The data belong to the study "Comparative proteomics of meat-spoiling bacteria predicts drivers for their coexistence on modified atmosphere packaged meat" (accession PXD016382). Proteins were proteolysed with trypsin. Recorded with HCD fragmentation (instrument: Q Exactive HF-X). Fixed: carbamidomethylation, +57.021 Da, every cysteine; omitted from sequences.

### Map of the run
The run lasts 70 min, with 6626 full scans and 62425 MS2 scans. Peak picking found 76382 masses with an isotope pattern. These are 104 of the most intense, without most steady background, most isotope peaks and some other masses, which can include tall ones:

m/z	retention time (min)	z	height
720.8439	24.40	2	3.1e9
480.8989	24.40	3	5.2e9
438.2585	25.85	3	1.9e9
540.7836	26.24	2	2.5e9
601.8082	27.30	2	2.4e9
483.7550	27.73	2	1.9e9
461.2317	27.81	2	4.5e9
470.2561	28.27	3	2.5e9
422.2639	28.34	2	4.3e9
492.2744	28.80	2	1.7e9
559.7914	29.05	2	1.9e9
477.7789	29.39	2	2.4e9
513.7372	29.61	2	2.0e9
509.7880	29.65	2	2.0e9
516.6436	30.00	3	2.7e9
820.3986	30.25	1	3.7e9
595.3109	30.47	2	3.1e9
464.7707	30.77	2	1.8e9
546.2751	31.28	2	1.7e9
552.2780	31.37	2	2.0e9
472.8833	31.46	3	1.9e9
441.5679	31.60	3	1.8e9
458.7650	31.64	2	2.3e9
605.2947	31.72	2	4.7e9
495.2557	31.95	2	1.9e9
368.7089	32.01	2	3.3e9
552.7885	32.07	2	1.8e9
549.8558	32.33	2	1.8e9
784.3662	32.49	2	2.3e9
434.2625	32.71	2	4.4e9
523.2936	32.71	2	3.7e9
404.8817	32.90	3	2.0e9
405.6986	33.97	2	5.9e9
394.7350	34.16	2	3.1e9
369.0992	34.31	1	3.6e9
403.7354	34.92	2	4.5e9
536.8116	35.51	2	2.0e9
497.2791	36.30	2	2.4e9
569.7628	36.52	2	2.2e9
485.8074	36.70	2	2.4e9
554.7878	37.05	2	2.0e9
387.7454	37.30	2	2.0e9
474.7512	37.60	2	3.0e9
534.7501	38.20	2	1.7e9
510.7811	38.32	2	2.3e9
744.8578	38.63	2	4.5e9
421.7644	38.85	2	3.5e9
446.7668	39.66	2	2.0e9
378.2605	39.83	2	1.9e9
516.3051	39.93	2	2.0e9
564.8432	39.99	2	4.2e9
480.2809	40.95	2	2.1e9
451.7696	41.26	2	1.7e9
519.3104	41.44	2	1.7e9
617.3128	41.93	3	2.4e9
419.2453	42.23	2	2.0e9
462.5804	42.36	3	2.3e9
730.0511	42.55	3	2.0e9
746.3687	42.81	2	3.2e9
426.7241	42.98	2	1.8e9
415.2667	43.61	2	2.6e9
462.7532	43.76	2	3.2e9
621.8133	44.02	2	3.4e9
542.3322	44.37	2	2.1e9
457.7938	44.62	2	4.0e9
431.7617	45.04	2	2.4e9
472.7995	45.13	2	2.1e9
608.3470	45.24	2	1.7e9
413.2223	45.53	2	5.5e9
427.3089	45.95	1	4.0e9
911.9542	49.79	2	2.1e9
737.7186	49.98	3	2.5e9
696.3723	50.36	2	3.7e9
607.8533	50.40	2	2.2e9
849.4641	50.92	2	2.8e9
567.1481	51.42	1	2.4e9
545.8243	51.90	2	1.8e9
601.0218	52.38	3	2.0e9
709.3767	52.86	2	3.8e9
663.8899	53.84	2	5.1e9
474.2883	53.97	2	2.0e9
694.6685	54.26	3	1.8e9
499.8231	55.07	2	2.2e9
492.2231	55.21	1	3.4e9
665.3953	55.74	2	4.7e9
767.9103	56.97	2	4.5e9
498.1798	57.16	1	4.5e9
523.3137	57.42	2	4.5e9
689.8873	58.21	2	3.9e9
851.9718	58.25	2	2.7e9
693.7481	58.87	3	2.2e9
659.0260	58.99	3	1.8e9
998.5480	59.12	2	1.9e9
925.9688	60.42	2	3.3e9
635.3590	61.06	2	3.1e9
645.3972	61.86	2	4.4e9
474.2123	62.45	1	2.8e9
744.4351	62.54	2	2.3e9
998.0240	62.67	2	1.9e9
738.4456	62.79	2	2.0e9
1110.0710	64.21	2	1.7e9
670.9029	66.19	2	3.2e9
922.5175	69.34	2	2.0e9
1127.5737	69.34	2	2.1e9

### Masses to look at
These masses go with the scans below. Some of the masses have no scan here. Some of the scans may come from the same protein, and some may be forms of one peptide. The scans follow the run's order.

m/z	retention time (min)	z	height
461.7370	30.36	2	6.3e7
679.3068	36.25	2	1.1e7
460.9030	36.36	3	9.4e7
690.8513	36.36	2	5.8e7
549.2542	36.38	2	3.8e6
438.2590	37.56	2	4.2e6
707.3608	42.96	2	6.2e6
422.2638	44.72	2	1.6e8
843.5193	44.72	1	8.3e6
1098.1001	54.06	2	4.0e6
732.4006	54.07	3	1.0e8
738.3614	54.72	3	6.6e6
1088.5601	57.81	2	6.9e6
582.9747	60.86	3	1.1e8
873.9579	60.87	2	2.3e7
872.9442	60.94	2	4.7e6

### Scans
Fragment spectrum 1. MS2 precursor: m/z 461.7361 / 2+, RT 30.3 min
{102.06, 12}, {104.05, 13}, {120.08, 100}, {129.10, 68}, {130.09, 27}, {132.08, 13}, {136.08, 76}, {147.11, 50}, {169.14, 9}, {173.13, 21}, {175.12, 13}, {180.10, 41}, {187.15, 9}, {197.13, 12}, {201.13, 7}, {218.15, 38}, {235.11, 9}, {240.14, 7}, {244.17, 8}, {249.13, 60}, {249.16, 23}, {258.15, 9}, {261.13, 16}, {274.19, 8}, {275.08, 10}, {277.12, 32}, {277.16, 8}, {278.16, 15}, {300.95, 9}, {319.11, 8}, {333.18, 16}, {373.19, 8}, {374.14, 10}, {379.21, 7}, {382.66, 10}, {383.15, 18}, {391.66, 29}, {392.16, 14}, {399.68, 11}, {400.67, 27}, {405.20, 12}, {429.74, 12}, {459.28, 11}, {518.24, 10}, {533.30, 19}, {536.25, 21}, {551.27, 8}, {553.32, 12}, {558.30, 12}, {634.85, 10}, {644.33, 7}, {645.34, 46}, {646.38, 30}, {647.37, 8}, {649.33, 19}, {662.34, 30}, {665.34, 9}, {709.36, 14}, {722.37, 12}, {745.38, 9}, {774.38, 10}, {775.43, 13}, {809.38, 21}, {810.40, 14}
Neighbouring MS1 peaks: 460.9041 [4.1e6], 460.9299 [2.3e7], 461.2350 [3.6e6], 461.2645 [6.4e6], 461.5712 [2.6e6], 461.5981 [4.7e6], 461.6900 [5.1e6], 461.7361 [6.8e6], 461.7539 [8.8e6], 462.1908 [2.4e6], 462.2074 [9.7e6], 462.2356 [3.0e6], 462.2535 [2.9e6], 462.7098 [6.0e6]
Best match: LM[Oxidation]ESLDAK
Confidence: 0.99
Other candidates: nothing close
Annotated peaks: 102.06: imm E, 104.05: imm M, 129.10: y1-H2O, 130.09: y1-NH3, 147.11: y1, 197.13: b2-CH4SO, 201.13: y2-NH3, 218.15: y2, 258.15: y5-H2O^2, 261.13: b2, 333.18: y3, 373.19: y7-CH4SO^2, 405.20: y7^2, 429.74: p-CH4SO^2, 533.30: y5, 644.33: y6-H2O, 662.34: y6, 745.38: y7-CH4SO, 809.38: y7

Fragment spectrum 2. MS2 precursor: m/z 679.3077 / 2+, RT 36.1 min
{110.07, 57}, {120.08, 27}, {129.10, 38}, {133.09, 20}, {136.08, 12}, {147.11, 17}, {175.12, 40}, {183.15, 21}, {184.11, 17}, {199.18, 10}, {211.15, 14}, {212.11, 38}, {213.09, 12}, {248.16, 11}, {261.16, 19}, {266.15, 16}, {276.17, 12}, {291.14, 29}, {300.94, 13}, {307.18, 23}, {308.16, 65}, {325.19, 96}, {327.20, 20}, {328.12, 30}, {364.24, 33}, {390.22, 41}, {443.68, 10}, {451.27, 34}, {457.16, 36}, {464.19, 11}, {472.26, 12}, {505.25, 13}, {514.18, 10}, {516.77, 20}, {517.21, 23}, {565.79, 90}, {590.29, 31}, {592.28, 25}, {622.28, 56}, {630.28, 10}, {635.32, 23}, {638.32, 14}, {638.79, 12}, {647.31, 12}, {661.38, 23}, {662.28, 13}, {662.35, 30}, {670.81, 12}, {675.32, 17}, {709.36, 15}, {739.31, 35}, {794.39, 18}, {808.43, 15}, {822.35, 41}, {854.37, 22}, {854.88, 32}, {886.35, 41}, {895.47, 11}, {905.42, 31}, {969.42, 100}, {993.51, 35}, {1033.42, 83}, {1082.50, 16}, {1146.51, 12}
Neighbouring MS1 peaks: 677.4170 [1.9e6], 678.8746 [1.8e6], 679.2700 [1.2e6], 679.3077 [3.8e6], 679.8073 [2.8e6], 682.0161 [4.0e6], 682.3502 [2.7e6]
Best match: NPIFM[Oxidation]M[Oxidation]SDSGAR
Confidence: 0.99
Other candidates: nothing close
Annotated peaks: 120.08: imm F, 175.12: y1, 184.11: a2, 212.11: b2, 307.18: b3-H2O, 308.16: b3-NH3, 325.19: b3, 390.22: y4, 443.68: y8^2, 472.26: b4, 505.25: y5, 517.21: y9^2, 590.29: y11-CH4SO^2, 592.28: y6, 622.28: y11^2, 647.31: p-CH4SO^2, 675.32: y7-CH4SO, 739.31: y7, 822.35: y8-CH4SO, 886.35: y8, 969.42: y9-CH4SO, 1033.42: y9, 1082.50: y10-CH4SO, 1146.51: y10

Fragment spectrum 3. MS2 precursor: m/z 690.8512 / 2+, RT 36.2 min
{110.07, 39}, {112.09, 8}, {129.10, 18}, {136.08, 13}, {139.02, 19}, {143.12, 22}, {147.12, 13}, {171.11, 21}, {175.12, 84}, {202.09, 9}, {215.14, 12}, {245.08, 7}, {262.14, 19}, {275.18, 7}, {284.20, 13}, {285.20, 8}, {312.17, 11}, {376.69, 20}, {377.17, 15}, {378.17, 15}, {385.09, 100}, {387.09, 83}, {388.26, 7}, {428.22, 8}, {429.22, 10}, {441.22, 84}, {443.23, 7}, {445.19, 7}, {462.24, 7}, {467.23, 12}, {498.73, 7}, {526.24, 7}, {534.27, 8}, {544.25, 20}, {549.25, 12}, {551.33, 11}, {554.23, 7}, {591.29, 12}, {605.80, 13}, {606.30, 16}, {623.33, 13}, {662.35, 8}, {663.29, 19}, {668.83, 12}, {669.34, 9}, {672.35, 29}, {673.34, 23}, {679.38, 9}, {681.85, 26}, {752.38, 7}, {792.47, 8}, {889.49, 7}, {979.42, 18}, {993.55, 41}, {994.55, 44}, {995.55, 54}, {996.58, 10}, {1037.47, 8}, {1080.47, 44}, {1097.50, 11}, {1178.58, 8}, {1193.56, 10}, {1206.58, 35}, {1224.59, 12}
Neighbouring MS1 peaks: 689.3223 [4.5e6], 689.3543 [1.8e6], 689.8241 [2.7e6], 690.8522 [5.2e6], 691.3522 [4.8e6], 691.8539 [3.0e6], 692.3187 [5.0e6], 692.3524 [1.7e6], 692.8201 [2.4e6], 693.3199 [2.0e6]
Best match: GLITDEERYER
Confidence: 0.99
Other candidates: nothing close
Annotated peaks: 112.09: imm R-NH3, 136.08: imm Y, 143.12: a2, 171.11: b2, 175.12: y1, 284.20: b3, 376.69: y5^2, 441.22: y6^2, 467.23: y3, 498.73: y7^2, 549.25: y8^2, 605.80: y9^2, 606.30: y4-NH3, 623.33: y4, 681.85: p-H2O^2, 752.38: y5, 979.42: y7-NH3, 1080.47: y8-NH3, 1097.50: y8, 1178.58: a10, 1193.56: y9-NH3, 1206.58: b10

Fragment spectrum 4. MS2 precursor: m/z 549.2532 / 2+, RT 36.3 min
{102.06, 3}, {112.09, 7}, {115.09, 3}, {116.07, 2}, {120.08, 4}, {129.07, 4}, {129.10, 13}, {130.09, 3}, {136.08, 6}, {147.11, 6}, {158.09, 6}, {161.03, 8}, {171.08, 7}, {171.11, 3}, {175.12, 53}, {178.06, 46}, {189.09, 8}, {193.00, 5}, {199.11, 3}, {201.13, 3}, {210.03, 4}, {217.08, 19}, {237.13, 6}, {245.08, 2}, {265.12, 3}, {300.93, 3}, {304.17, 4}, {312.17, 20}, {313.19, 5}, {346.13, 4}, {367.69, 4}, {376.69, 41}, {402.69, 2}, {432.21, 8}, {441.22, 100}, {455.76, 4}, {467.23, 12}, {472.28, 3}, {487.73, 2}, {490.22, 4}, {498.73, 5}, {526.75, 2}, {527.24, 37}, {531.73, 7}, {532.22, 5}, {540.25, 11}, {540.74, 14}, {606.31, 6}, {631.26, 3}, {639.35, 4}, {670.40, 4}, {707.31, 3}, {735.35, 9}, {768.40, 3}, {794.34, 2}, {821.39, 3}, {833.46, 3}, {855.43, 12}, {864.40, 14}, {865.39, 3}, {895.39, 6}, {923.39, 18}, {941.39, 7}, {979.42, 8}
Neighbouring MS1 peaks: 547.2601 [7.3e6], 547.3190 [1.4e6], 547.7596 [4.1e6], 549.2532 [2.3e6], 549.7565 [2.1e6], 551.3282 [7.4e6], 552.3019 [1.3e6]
Compared with scan 3, this peptide measures about 283.20 Da lighter. The two peak together, so the shorter may have broken off the longer in the ion source. Recurring here: that scan's y1, y3, y5^2, y6^2 and y7^2. Moved by the same mass: that scan's b10 to 923.39 (b7 here).
Best match: TDEERYER
Confidence: 0.99
Other candidates: nothing close
Annotated peaks: 102.06: imm E, 112.09: imm R-NH3, 136.08: imm Y, 158.09: y1-NH3, 175.12: y1, 189.09: a2, 217.08: b2, 245.08: internal DE, 304.17: y2, 312.17: y4^2, 346.13: b3, 367.69: y5-H2O^2, 376.69: y5^2, 432.21: y6-H2O^2, 441.22: y6^2, 467.23: y3, 490.22: y7-NH3^2, 498.73: y7^2, 540.25: p-H2O^2, 540.74: p-NH3^2, 606.31: y4-NH3, 735.35: y5-NH3, 794.34: b6, 864.40: y6-NH3, 895.39: a7, 923.39: b7, 979.42: y7-NH3

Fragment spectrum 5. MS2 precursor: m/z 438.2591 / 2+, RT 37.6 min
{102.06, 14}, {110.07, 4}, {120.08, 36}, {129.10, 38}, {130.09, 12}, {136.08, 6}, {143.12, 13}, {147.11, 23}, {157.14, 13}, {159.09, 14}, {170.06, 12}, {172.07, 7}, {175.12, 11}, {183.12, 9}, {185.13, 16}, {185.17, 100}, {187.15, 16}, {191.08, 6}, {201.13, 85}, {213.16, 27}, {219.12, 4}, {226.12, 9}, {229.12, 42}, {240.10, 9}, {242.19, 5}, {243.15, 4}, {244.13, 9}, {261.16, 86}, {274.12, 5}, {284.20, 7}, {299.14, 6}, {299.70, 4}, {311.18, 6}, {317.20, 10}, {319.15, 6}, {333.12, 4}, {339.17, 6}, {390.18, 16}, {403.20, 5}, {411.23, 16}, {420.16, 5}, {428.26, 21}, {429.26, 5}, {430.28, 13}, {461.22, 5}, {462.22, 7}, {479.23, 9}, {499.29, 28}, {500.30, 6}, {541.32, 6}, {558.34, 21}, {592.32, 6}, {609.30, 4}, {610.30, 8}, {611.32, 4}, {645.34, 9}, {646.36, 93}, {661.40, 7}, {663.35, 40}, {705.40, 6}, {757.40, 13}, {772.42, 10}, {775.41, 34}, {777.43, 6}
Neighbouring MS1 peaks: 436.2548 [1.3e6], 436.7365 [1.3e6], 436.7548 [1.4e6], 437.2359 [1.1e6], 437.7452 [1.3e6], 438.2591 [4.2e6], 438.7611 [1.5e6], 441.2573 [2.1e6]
Best match: VIAIW[Dioxidation]NK
Confidence: 0.90
Other candidates: nothing close
Annotated peaks: 129.10: y1-H2O, 130.09: y1-NH3, 147.11: y1, 159.09: imm W, 185.17: a2, 213.16: b2, 243.15: y2-H2O, 244.13: y2-NH3, 261.16: y2, 284.20: b3, 403.20: internal AIW[Dioxidation], 461.22: y3-H2O, 479.23: y3, 592.32: y4, 663.35: y5

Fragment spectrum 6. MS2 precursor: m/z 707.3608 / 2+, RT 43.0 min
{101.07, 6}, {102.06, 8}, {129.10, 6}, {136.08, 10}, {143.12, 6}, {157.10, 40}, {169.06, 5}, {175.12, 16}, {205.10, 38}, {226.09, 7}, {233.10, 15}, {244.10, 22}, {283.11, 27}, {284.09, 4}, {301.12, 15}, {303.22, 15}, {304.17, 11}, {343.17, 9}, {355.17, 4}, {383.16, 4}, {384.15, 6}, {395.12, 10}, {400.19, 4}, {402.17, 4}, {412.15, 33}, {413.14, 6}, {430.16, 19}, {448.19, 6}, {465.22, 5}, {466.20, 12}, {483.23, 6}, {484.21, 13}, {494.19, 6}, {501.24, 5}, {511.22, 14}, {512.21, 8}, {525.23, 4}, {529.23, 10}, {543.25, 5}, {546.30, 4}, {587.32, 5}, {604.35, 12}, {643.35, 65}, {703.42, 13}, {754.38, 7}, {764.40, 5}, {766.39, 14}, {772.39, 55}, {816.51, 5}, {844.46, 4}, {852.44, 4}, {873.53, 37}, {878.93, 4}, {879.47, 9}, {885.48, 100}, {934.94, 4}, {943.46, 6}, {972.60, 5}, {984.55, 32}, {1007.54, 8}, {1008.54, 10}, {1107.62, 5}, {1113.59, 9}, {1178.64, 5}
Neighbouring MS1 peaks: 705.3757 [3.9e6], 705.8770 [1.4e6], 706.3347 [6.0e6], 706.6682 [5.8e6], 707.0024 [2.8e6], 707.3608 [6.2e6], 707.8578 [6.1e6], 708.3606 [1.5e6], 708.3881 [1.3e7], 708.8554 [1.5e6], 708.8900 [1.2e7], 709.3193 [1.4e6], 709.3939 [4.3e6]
Best match: EGNEVIEPLEER
Confidence: 0.90
Other candidates: nothing close
Annotated peaks: 102.06: a1, 169.06: b2-H2O, 175.12: y1, 226.09: internal NE-H2O, 244.10: internal NE, 283.11: b3-H2O, 284.09: b3-NH3, 301.12: b3, 304.17: y2, 343.17: internal NEV, 400.19: internal GNEV, 402.17: a4, 412.15: b4-H2O, 413.14: b4-NH3, 430.16: b4, 501.24: a5, 511.22: b5-H2O, 512.21: b5-NH3, 529.23: b5, 643.35: y5, 754.38: y6-H2O, 772.39: y6, 885.48: y7, 984.55: y8, 1113.59: y9

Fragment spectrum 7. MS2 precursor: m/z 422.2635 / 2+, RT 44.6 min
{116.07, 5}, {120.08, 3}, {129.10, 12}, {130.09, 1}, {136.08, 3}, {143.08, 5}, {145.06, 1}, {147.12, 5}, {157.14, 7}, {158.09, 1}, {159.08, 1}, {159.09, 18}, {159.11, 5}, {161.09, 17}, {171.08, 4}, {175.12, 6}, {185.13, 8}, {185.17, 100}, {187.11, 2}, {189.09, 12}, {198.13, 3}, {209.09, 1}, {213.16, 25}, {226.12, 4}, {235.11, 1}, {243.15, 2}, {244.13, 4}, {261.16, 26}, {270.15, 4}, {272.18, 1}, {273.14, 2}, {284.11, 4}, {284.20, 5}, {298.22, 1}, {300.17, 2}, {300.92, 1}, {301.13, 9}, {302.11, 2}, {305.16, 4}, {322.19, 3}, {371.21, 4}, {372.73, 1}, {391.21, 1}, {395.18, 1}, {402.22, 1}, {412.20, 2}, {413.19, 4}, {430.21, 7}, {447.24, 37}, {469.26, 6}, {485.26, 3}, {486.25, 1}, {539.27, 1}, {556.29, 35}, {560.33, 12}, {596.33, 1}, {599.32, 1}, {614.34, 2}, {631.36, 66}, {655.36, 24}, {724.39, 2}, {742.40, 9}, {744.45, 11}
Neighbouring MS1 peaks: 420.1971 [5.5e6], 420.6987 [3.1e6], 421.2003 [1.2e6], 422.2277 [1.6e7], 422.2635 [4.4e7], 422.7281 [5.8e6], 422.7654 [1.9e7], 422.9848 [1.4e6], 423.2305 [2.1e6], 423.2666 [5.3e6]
Compared with scan 5, this peptide measures about 31.99 Da lighter. The peaks in common include that scan's b2, b3, y1 and y2. Shifted by that mass: scan 5's y3 to 447.24, y4 to 560.33, y5 to 631.36.
Best match: VIAIWNK
Confidence: 0.99
Other candidates: nothing close
Annotated peaks: 129.10: y1-H2O, 130.09: y1-NH3, 147.12: y1, 157.14: internal IA-CO, 159.09: imm W, 185.13: internal IA, 185.17: a2, 213.16: b2, 243.15: y2-H2O, 244.13: y2-NH3, 261.16: y2, 272.18: internal IW-CO, 273.14: internal WN-CO, 284.20: b3, 298.22: internal IAI, 300.17: internal IW, 301.13: internal WN, 371.21: internal AIW, 372.73: y6^2, 430.21: y3-NH3, 447.24: y3, 485.26: internal AIWN, 560.33: y4, 614.34: y5-NH3, 631.36: y5, 744.45: y6
Another precursor seems to contribute: TSVSFFR (2+, m/z 422.23): 175.12: y1, 189.09: b2, 322.19: y2, 469.26: y3, 556.29: y4, 655.36: y5, 742.40: y6

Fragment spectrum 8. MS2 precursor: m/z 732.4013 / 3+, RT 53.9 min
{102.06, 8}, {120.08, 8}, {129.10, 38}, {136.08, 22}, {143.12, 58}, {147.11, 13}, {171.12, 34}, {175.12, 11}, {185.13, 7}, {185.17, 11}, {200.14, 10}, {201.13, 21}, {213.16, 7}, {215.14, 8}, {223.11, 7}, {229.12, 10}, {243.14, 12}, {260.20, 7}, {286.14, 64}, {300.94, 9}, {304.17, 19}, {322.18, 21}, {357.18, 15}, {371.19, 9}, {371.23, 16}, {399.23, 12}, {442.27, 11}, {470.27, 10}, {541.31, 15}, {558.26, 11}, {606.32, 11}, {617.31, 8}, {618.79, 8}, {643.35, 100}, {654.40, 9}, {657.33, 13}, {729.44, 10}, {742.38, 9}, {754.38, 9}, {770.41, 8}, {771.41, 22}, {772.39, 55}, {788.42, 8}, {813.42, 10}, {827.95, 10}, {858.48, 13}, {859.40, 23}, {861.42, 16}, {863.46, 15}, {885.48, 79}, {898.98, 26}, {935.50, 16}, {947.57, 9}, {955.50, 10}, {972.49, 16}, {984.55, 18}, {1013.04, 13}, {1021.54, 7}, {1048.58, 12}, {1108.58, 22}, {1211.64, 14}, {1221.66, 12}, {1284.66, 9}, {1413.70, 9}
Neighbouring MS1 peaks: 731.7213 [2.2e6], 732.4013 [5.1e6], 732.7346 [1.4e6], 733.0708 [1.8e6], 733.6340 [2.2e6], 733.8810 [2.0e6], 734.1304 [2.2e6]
Compared with scan 6, this peptide measures about 781.48 Da heavier. The peaks in common include scan 6's y1, y2, y5, y6, y7 and y8. Moved by the same mass: scan 6's b4 to 1211.64 (b12 here).
Best match: GLDIAAIKEGNEVIEPLEER
Confidence: 0.99
Other candidates: nothing close
Annotated peaks: 102.06: imm E, 143.12: a2, 171.12: b2, 175.12: y1, 185.13: internal IA, 185.17: internal VI-CO, 201.13: internal LD-CO, 213.16: internal VI, 215.14: internal IE-CO, 229.12: internal LD, 243.14: internal IE, 286.14: b3, 304.17: y2, 322.18: y5^2, 371.23: a4, 399.23: b4, 442.27: a5, 470.27: b5, 541.31: b6, 606.32: b12^2, 643.35: y5, 654.40: b7, 754.38: y6-H2O, 771.41: y13^2, 772.39: y6, 827.95: y14^2, 863.46: y15^2, 885.48: y7, 898.98: y16^2, 984.55: y8, 1013.04: y18^2, 1211.64: b12, 1284.66: y11, 1413.70: y12

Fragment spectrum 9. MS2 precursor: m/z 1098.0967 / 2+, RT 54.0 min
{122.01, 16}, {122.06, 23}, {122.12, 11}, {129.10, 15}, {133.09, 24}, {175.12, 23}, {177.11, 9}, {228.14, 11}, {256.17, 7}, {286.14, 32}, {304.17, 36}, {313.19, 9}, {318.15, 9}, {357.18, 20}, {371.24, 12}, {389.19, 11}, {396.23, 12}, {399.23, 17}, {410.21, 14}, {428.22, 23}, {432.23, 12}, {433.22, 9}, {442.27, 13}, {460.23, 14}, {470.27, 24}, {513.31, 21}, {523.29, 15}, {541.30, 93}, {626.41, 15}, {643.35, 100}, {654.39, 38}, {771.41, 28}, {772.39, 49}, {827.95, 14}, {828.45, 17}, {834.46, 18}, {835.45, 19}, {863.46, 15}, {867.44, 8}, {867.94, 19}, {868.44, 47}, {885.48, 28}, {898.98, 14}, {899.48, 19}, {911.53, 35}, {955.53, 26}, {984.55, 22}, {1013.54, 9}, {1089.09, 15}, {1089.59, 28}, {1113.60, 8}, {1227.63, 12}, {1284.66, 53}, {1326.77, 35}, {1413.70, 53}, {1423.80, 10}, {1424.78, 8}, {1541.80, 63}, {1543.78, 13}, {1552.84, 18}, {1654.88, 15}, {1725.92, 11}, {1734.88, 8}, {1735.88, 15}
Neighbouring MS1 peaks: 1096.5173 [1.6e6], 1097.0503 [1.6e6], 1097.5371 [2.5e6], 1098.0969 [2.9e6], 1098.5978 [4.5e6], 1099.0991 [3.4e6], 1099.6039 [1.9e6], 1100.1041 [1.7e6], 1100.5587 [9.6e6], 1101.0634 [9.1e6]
The same neutral mass as scan 8, in a different charge state and at about the same time. Shared peaks include that scan's y7, y8, y11, y12, y13^2, y14^2, y15^2 and y16^2.
Best match: GLDIAAIKEGNEVIEPLEER
Confidence: 0.99
Other candidates: nothing close
Annotated peaks: 175.12: y1, 256.17: internal IAA, 286.14: b3, 304.17: y2, 399.23: b4, 442.27: a5, 470.27: b5, 513.31: a6, 523.29: b6-H2O, 541.30: b6, 643.35: y5, 654.39: b7, 771.41: y13^2, 772.39: y6, 827.95: y14^2, 828.45: y14^2 isotope, 863.46: y15^2, 868.44: y7-NH3, 885.48: y7, 898.98: y16^2, 899.48: y16^2 isotope, 911.53: b9, 955.53: y17^2, 984.55: y8, 1089.09: p-H2O^2, 1089.59: p-NH3^2, 1113.60: y9, 1227.63: y10, 1284.66: y11, 1413.70: y12, 1423.80: b14, 1541.80: y13, 1552.84: b15, 1654.88: y14, 1725.92: y15

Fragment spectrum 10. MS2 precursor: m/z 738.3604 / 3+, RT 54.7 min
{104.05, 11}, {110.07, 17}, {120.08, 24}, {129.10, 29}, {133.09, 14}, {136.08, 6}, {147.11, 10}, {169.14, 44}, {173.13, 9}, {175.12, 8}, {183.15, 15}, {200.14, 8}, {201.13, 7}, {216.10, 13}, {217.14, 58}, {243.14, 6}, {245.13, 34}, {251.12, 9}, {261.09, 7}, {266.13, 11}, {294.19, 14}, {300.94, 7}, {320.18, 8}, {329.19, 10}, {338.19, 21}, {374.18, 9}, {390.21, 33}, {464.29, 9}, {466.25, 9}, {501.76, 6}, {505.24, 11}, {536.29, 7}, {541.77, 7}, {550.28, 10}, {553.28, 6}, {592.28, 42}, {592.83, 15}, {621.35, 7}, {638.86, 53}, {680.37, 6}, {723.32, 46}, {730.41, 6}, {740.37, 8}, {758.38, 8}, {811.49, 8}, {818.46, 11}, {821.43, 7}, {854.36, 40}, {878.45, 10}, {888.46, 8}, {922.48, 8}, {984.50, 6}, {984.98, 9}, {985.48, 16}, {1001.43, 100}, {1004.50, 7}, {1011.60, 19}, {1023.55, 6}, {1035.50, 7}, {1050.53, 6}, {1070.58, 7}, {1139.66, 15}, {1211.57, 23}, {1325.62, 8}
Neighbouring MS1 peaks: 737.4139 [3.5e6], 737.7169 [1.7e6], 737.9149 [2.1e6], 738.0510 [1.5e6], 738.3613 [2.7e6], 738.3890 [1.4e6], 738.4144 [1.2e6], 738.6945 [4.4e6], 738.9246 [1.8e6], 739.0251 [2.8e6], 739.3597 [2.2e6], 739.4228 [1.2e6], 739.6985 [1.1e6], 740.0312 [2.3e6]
Relative to scan 2, this peptide measures about 855.46 Da heavier. Shared peaks include scan 2's y1, y4, y5 and y6.
Best match: LMESLDAKNPIFMMSDSGAR
Confidence: 0.99
Other candidates: nothing close
Annotated peaks: 104.05: imm M, 120.08: imm F, 175.12: y1, 200.14: internal AK, 216.10: internal SGA, 217.14: a2, 245.13: b2, 261.09: internal ME, 374.18: b3, 390.21: y4, 501.76: b9^2, 505.24: y5, 541.77: b10-NH3^2, 550.28: b10^2, 592.28: y6, 680.37: b12^2, 723.32: y7, 854.36: y8, 888.46: b8, 984.50: b9-H2O, 984.98: y18^2, 985.48: b9-NH3, 1001.43: y9, 1211.57: y11, 1325.62: y12
Another precursor seems to contribute: SIHQSIFTVGIFK (2+, m/z 738.93): 147.11: y1, 201.13: b2, 294.19: y2, 338.19: b3, 464.29: y4, 466.25: b4, 553.28: b5, 1011.60: y9, 1070.58: b10, 1139.66: y10

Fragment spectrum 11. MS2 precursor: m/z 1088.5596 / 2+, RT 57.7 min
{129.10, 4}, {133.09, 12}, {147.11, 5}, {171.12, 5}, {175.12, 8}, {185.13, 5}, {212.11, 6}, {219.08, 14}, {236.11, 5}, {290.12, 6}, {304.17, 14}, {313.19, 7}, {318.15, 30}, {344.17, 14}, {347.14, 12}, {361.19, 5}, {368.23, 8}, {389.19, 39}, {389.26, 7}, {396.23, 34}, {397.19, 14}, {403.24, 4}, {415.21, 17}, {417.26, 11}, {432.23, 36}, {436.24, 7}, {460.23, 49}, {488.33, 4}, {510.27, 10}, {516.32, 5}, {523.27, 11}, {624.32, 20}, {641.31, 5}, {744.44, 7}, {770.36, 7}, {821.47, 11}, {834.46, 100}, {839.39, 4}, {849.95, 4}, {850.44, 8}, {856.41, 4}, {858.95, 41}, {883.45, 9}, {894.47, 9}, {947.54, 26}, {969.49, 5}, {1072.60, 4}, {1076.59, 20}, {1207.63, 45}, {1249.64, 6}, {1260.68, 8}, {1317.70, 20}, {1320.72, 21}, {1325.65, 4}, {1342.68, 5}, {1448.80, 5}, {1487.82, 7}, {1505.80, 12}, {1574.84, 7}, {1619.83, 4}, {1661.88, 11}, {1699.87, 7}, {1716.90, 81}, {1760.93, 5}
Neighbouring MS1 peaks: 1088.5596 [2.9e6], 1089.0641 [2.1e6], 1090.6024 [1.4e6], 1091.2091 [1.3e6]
Best match: GLM[Oxidation]AAPNGQIMELPITSNFR
Confidence: 0.99
Other candidates: nothing close
Annotated peaks: 171.12: b2, 175.12: y1, 212.11: internal PN, 219.08: internal M[Oxidation]A, 290.12: internal M[Oxidation]AA, 318.15: b3, 361.19: a4, 389.19: b4, 396.23: b5-CH4SO, 397.19: internal PNGQ, 432.23: a5, 436.24: y3, 460.23: b5, 510.27: internal PNGQI, 523.27: y4, 624.32: y5, 641.31: internal PNGQIM, 834.46: y7, 839.39: b9-NH3, 849.95: y15-H2O^2, 850.44: y15-NH3^2, 856.41: b9, 858.95: y15^2, 894.47: y16^2, 947.54: y8, 969.49: b10, 1076.59: y9, 1207.63: y10, 1320.72: y11, 1325.65: b13-NH3, 1505.80: y13, 1619.83: y14, 1699.87: y15-NH3, 1716.90: y15
Another precursor seems to contribute: FGVIVSSGIGGMNTIQEQVIK (2+, m/z 1089.10): 147.11: y1, 304.17: b3, 417.26: b4, 516.32: b5, 1260.68: y11, 1317.70: y12, 1574.84: y15, 1661.88: y16, 1760.93: y17

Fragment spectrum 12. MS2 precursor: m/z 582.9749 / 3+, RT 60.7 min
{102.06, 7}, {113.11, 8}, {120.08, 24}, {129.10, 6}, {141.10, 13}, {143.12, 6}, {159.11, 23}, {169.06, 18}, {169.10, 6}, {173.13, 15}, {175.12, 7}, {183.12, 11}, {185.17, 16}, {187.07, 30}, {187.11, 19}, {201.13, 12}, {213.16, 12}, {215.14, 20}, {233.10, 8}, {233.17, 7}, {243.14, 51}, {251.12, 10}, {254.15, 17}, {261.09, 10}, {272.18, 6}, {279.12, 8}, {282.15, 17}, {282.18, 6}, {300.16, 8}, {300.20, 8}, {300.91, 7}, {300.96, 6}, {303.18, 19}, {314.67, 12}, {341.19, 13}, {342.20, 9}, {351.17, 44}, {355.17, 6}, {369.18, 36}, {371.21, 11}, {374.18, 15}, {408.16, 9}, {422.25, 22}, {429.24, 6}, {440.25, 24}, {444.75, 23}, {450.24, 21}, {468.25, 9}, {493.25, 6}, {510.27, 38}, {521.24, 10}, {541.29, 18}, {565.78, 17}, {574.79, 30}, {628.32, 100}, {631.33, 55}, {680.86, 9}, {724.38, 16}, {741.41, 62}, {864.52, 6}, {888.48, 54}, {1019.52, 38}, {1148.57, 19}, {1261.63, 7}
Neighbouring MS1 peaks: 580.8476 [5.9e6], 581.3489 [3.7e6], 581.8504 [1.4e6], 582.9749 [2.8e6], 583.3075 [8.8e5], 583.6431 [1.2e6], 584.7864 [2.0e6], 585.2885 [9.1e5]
Best match: EGLSVLEMFISTHGAR
Confidence: 0.99
Other candidates: nothing close
Annotated peaks: 102.06: a1, 120.08: imm F, 159.11: internal SV-CO, 169.06: b2-H2O, 169.10: internal SV-H2O, 173.13: internal LS-CO, 175.12: y1, 183.12: internal LS-H2O, 185.17: internal VL-CO, 187.07: b2, 187.11: internal SV, 201.13: internal LS, 213.16: internal VL, 215.14: internal LE-CO, 233.10: internal EM-CO, 243.14: internal LE, 251.12: internal MF-CO, 261.09: internal EM, 279.12: internal MF, 282.15: b3-H2O, 282.18: internal LSV-H2O, 300.16: b3, 300.20: internal LSV, 303.18: y3, 314.67: y6^2, 342.20: internal VLE, 369.18: b4-H2O, 371.21: y7^2, 374.18: internal LEM, 408.16: internal EMF, 429.24: internal SVLE, 440.25: y4, 444.75: y8^2, 468.25: b5-H2O, 510.27: y9^2, 541.29: y5, 565.78: y10-H2O^2, 574.79: y10^2, 628.32: y6, 631.33: y11^2, 680.86: y12^2, 724.38: y13^2, 741.41: y7, 888.48: y8, 1019.52: y9, 1148.57: y10

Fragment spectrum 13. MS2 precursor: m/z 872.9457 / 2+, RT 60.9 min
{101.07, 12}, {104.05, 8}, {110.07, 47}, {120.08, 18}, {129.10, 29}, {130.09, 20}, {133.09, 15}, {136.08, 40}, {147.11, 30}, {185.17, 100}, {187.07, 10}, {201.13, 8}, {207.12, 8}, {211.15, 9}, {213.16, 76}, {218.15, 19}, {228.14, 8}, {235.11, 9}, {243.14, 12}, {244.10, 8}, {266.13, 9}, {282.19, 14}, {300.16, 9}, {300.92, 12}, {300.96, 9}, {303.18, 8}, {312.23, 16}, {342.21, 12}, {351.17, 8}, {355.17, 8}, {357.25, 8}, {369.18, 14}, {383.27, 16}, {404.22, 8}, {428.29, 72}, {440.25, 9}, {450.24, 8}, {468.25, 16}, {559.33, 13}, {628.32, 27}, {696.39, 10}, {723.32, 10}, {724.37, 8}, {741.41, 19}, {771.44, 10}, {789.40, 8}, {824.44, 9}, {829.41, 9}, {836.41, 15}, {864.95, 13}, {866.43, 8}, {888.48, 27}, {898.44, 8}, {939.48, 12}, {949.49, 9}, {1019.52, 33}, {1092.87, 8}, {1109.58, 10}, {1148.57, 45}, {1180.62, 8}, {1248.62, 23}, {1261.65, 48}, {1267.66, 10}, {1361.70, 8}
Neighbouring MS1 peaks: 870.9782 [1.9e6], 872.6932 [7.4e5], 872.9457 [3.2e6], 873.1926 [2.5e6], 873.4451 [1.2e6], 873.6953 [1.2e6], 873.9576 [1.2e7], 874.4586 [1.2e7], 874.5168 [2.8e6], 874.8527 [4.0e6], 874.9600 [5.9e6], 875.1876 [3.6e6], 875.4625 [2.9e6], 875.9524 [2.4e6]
Relative to scan 12, the neutral mass is about 2.03 Da lighter. Shared peaks include that scan's b2, b3, y3, y4, y6, y7 and y8.
Best match: EGLS[Dehydrated]VLEM[Oxidation]FISTHGAR
Confidence: 0.90
Other candidates: nothing close
Annotated peaks: 104.05: imm M, 110.07: imm H, 120.08: imm F, 187.07: b2, 300.16: b3, 303.18: y3, 351.17: b4-H2O, 369.18: b4, 440.25: y4, 450.24: b5-H2O, 468.25: b5, 628.32: y6, 741.41: y7, 888.48: y8

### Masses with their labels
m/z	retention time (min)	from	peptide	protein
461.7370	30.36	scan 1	LM[Oxidation]ESLDAK	rpoC
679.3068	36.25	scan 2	NPIFM[Oxidation]M[Oxidation]SDSGAR	rpoC
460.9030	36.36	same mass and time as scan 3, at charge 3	GLITDEERYER	rpoC
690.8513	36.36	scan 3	GLITDEERYER	rpoC
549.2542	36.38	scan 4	TDEERYER	rpoC
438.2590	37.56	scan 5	VIAIW[Dioxidation]NK	rpoC
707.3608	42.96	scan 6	EGNEVIEPLEER	rpoC
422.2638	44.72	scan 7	VIAIWNK	rpoC
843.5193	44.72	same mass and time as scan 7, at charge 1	VIAIWNK	rpoC
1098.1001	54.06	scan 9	GLDIAAIKEGNEVIEPLEER	rpoC
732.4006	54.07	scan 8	GLDIAAIKEGNEVIEPLEER	rpoC
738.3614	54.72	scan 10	LMESLDAKNPIFMMSDSGAR	rpoC
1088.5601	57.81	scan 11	GLM[Oxidation]AAPNGQIMELPITSNFR	rpoC
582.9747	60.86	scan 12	EGLSVLEMFISTHGAR	rpoC
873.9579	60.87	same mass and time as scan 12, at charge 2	EGLSVLEMFISTHGAR	rpoC
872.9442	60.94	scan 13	EGLS[Dehydrated]VLEM[Oxidation]FISTHGAR	rpoC

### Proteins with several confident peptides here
- Scans 1, 2, 3, 4, 5, 6, 7, 8, 9, 10, 11, 12 and 13: 10 peptides of DNA-directed RNA polymerase subunit beta' (rpoC, A0AAW9JXY1). These scans cover residues 697-714, 723-742, 756-791 and 830-849 of its 1215 residues.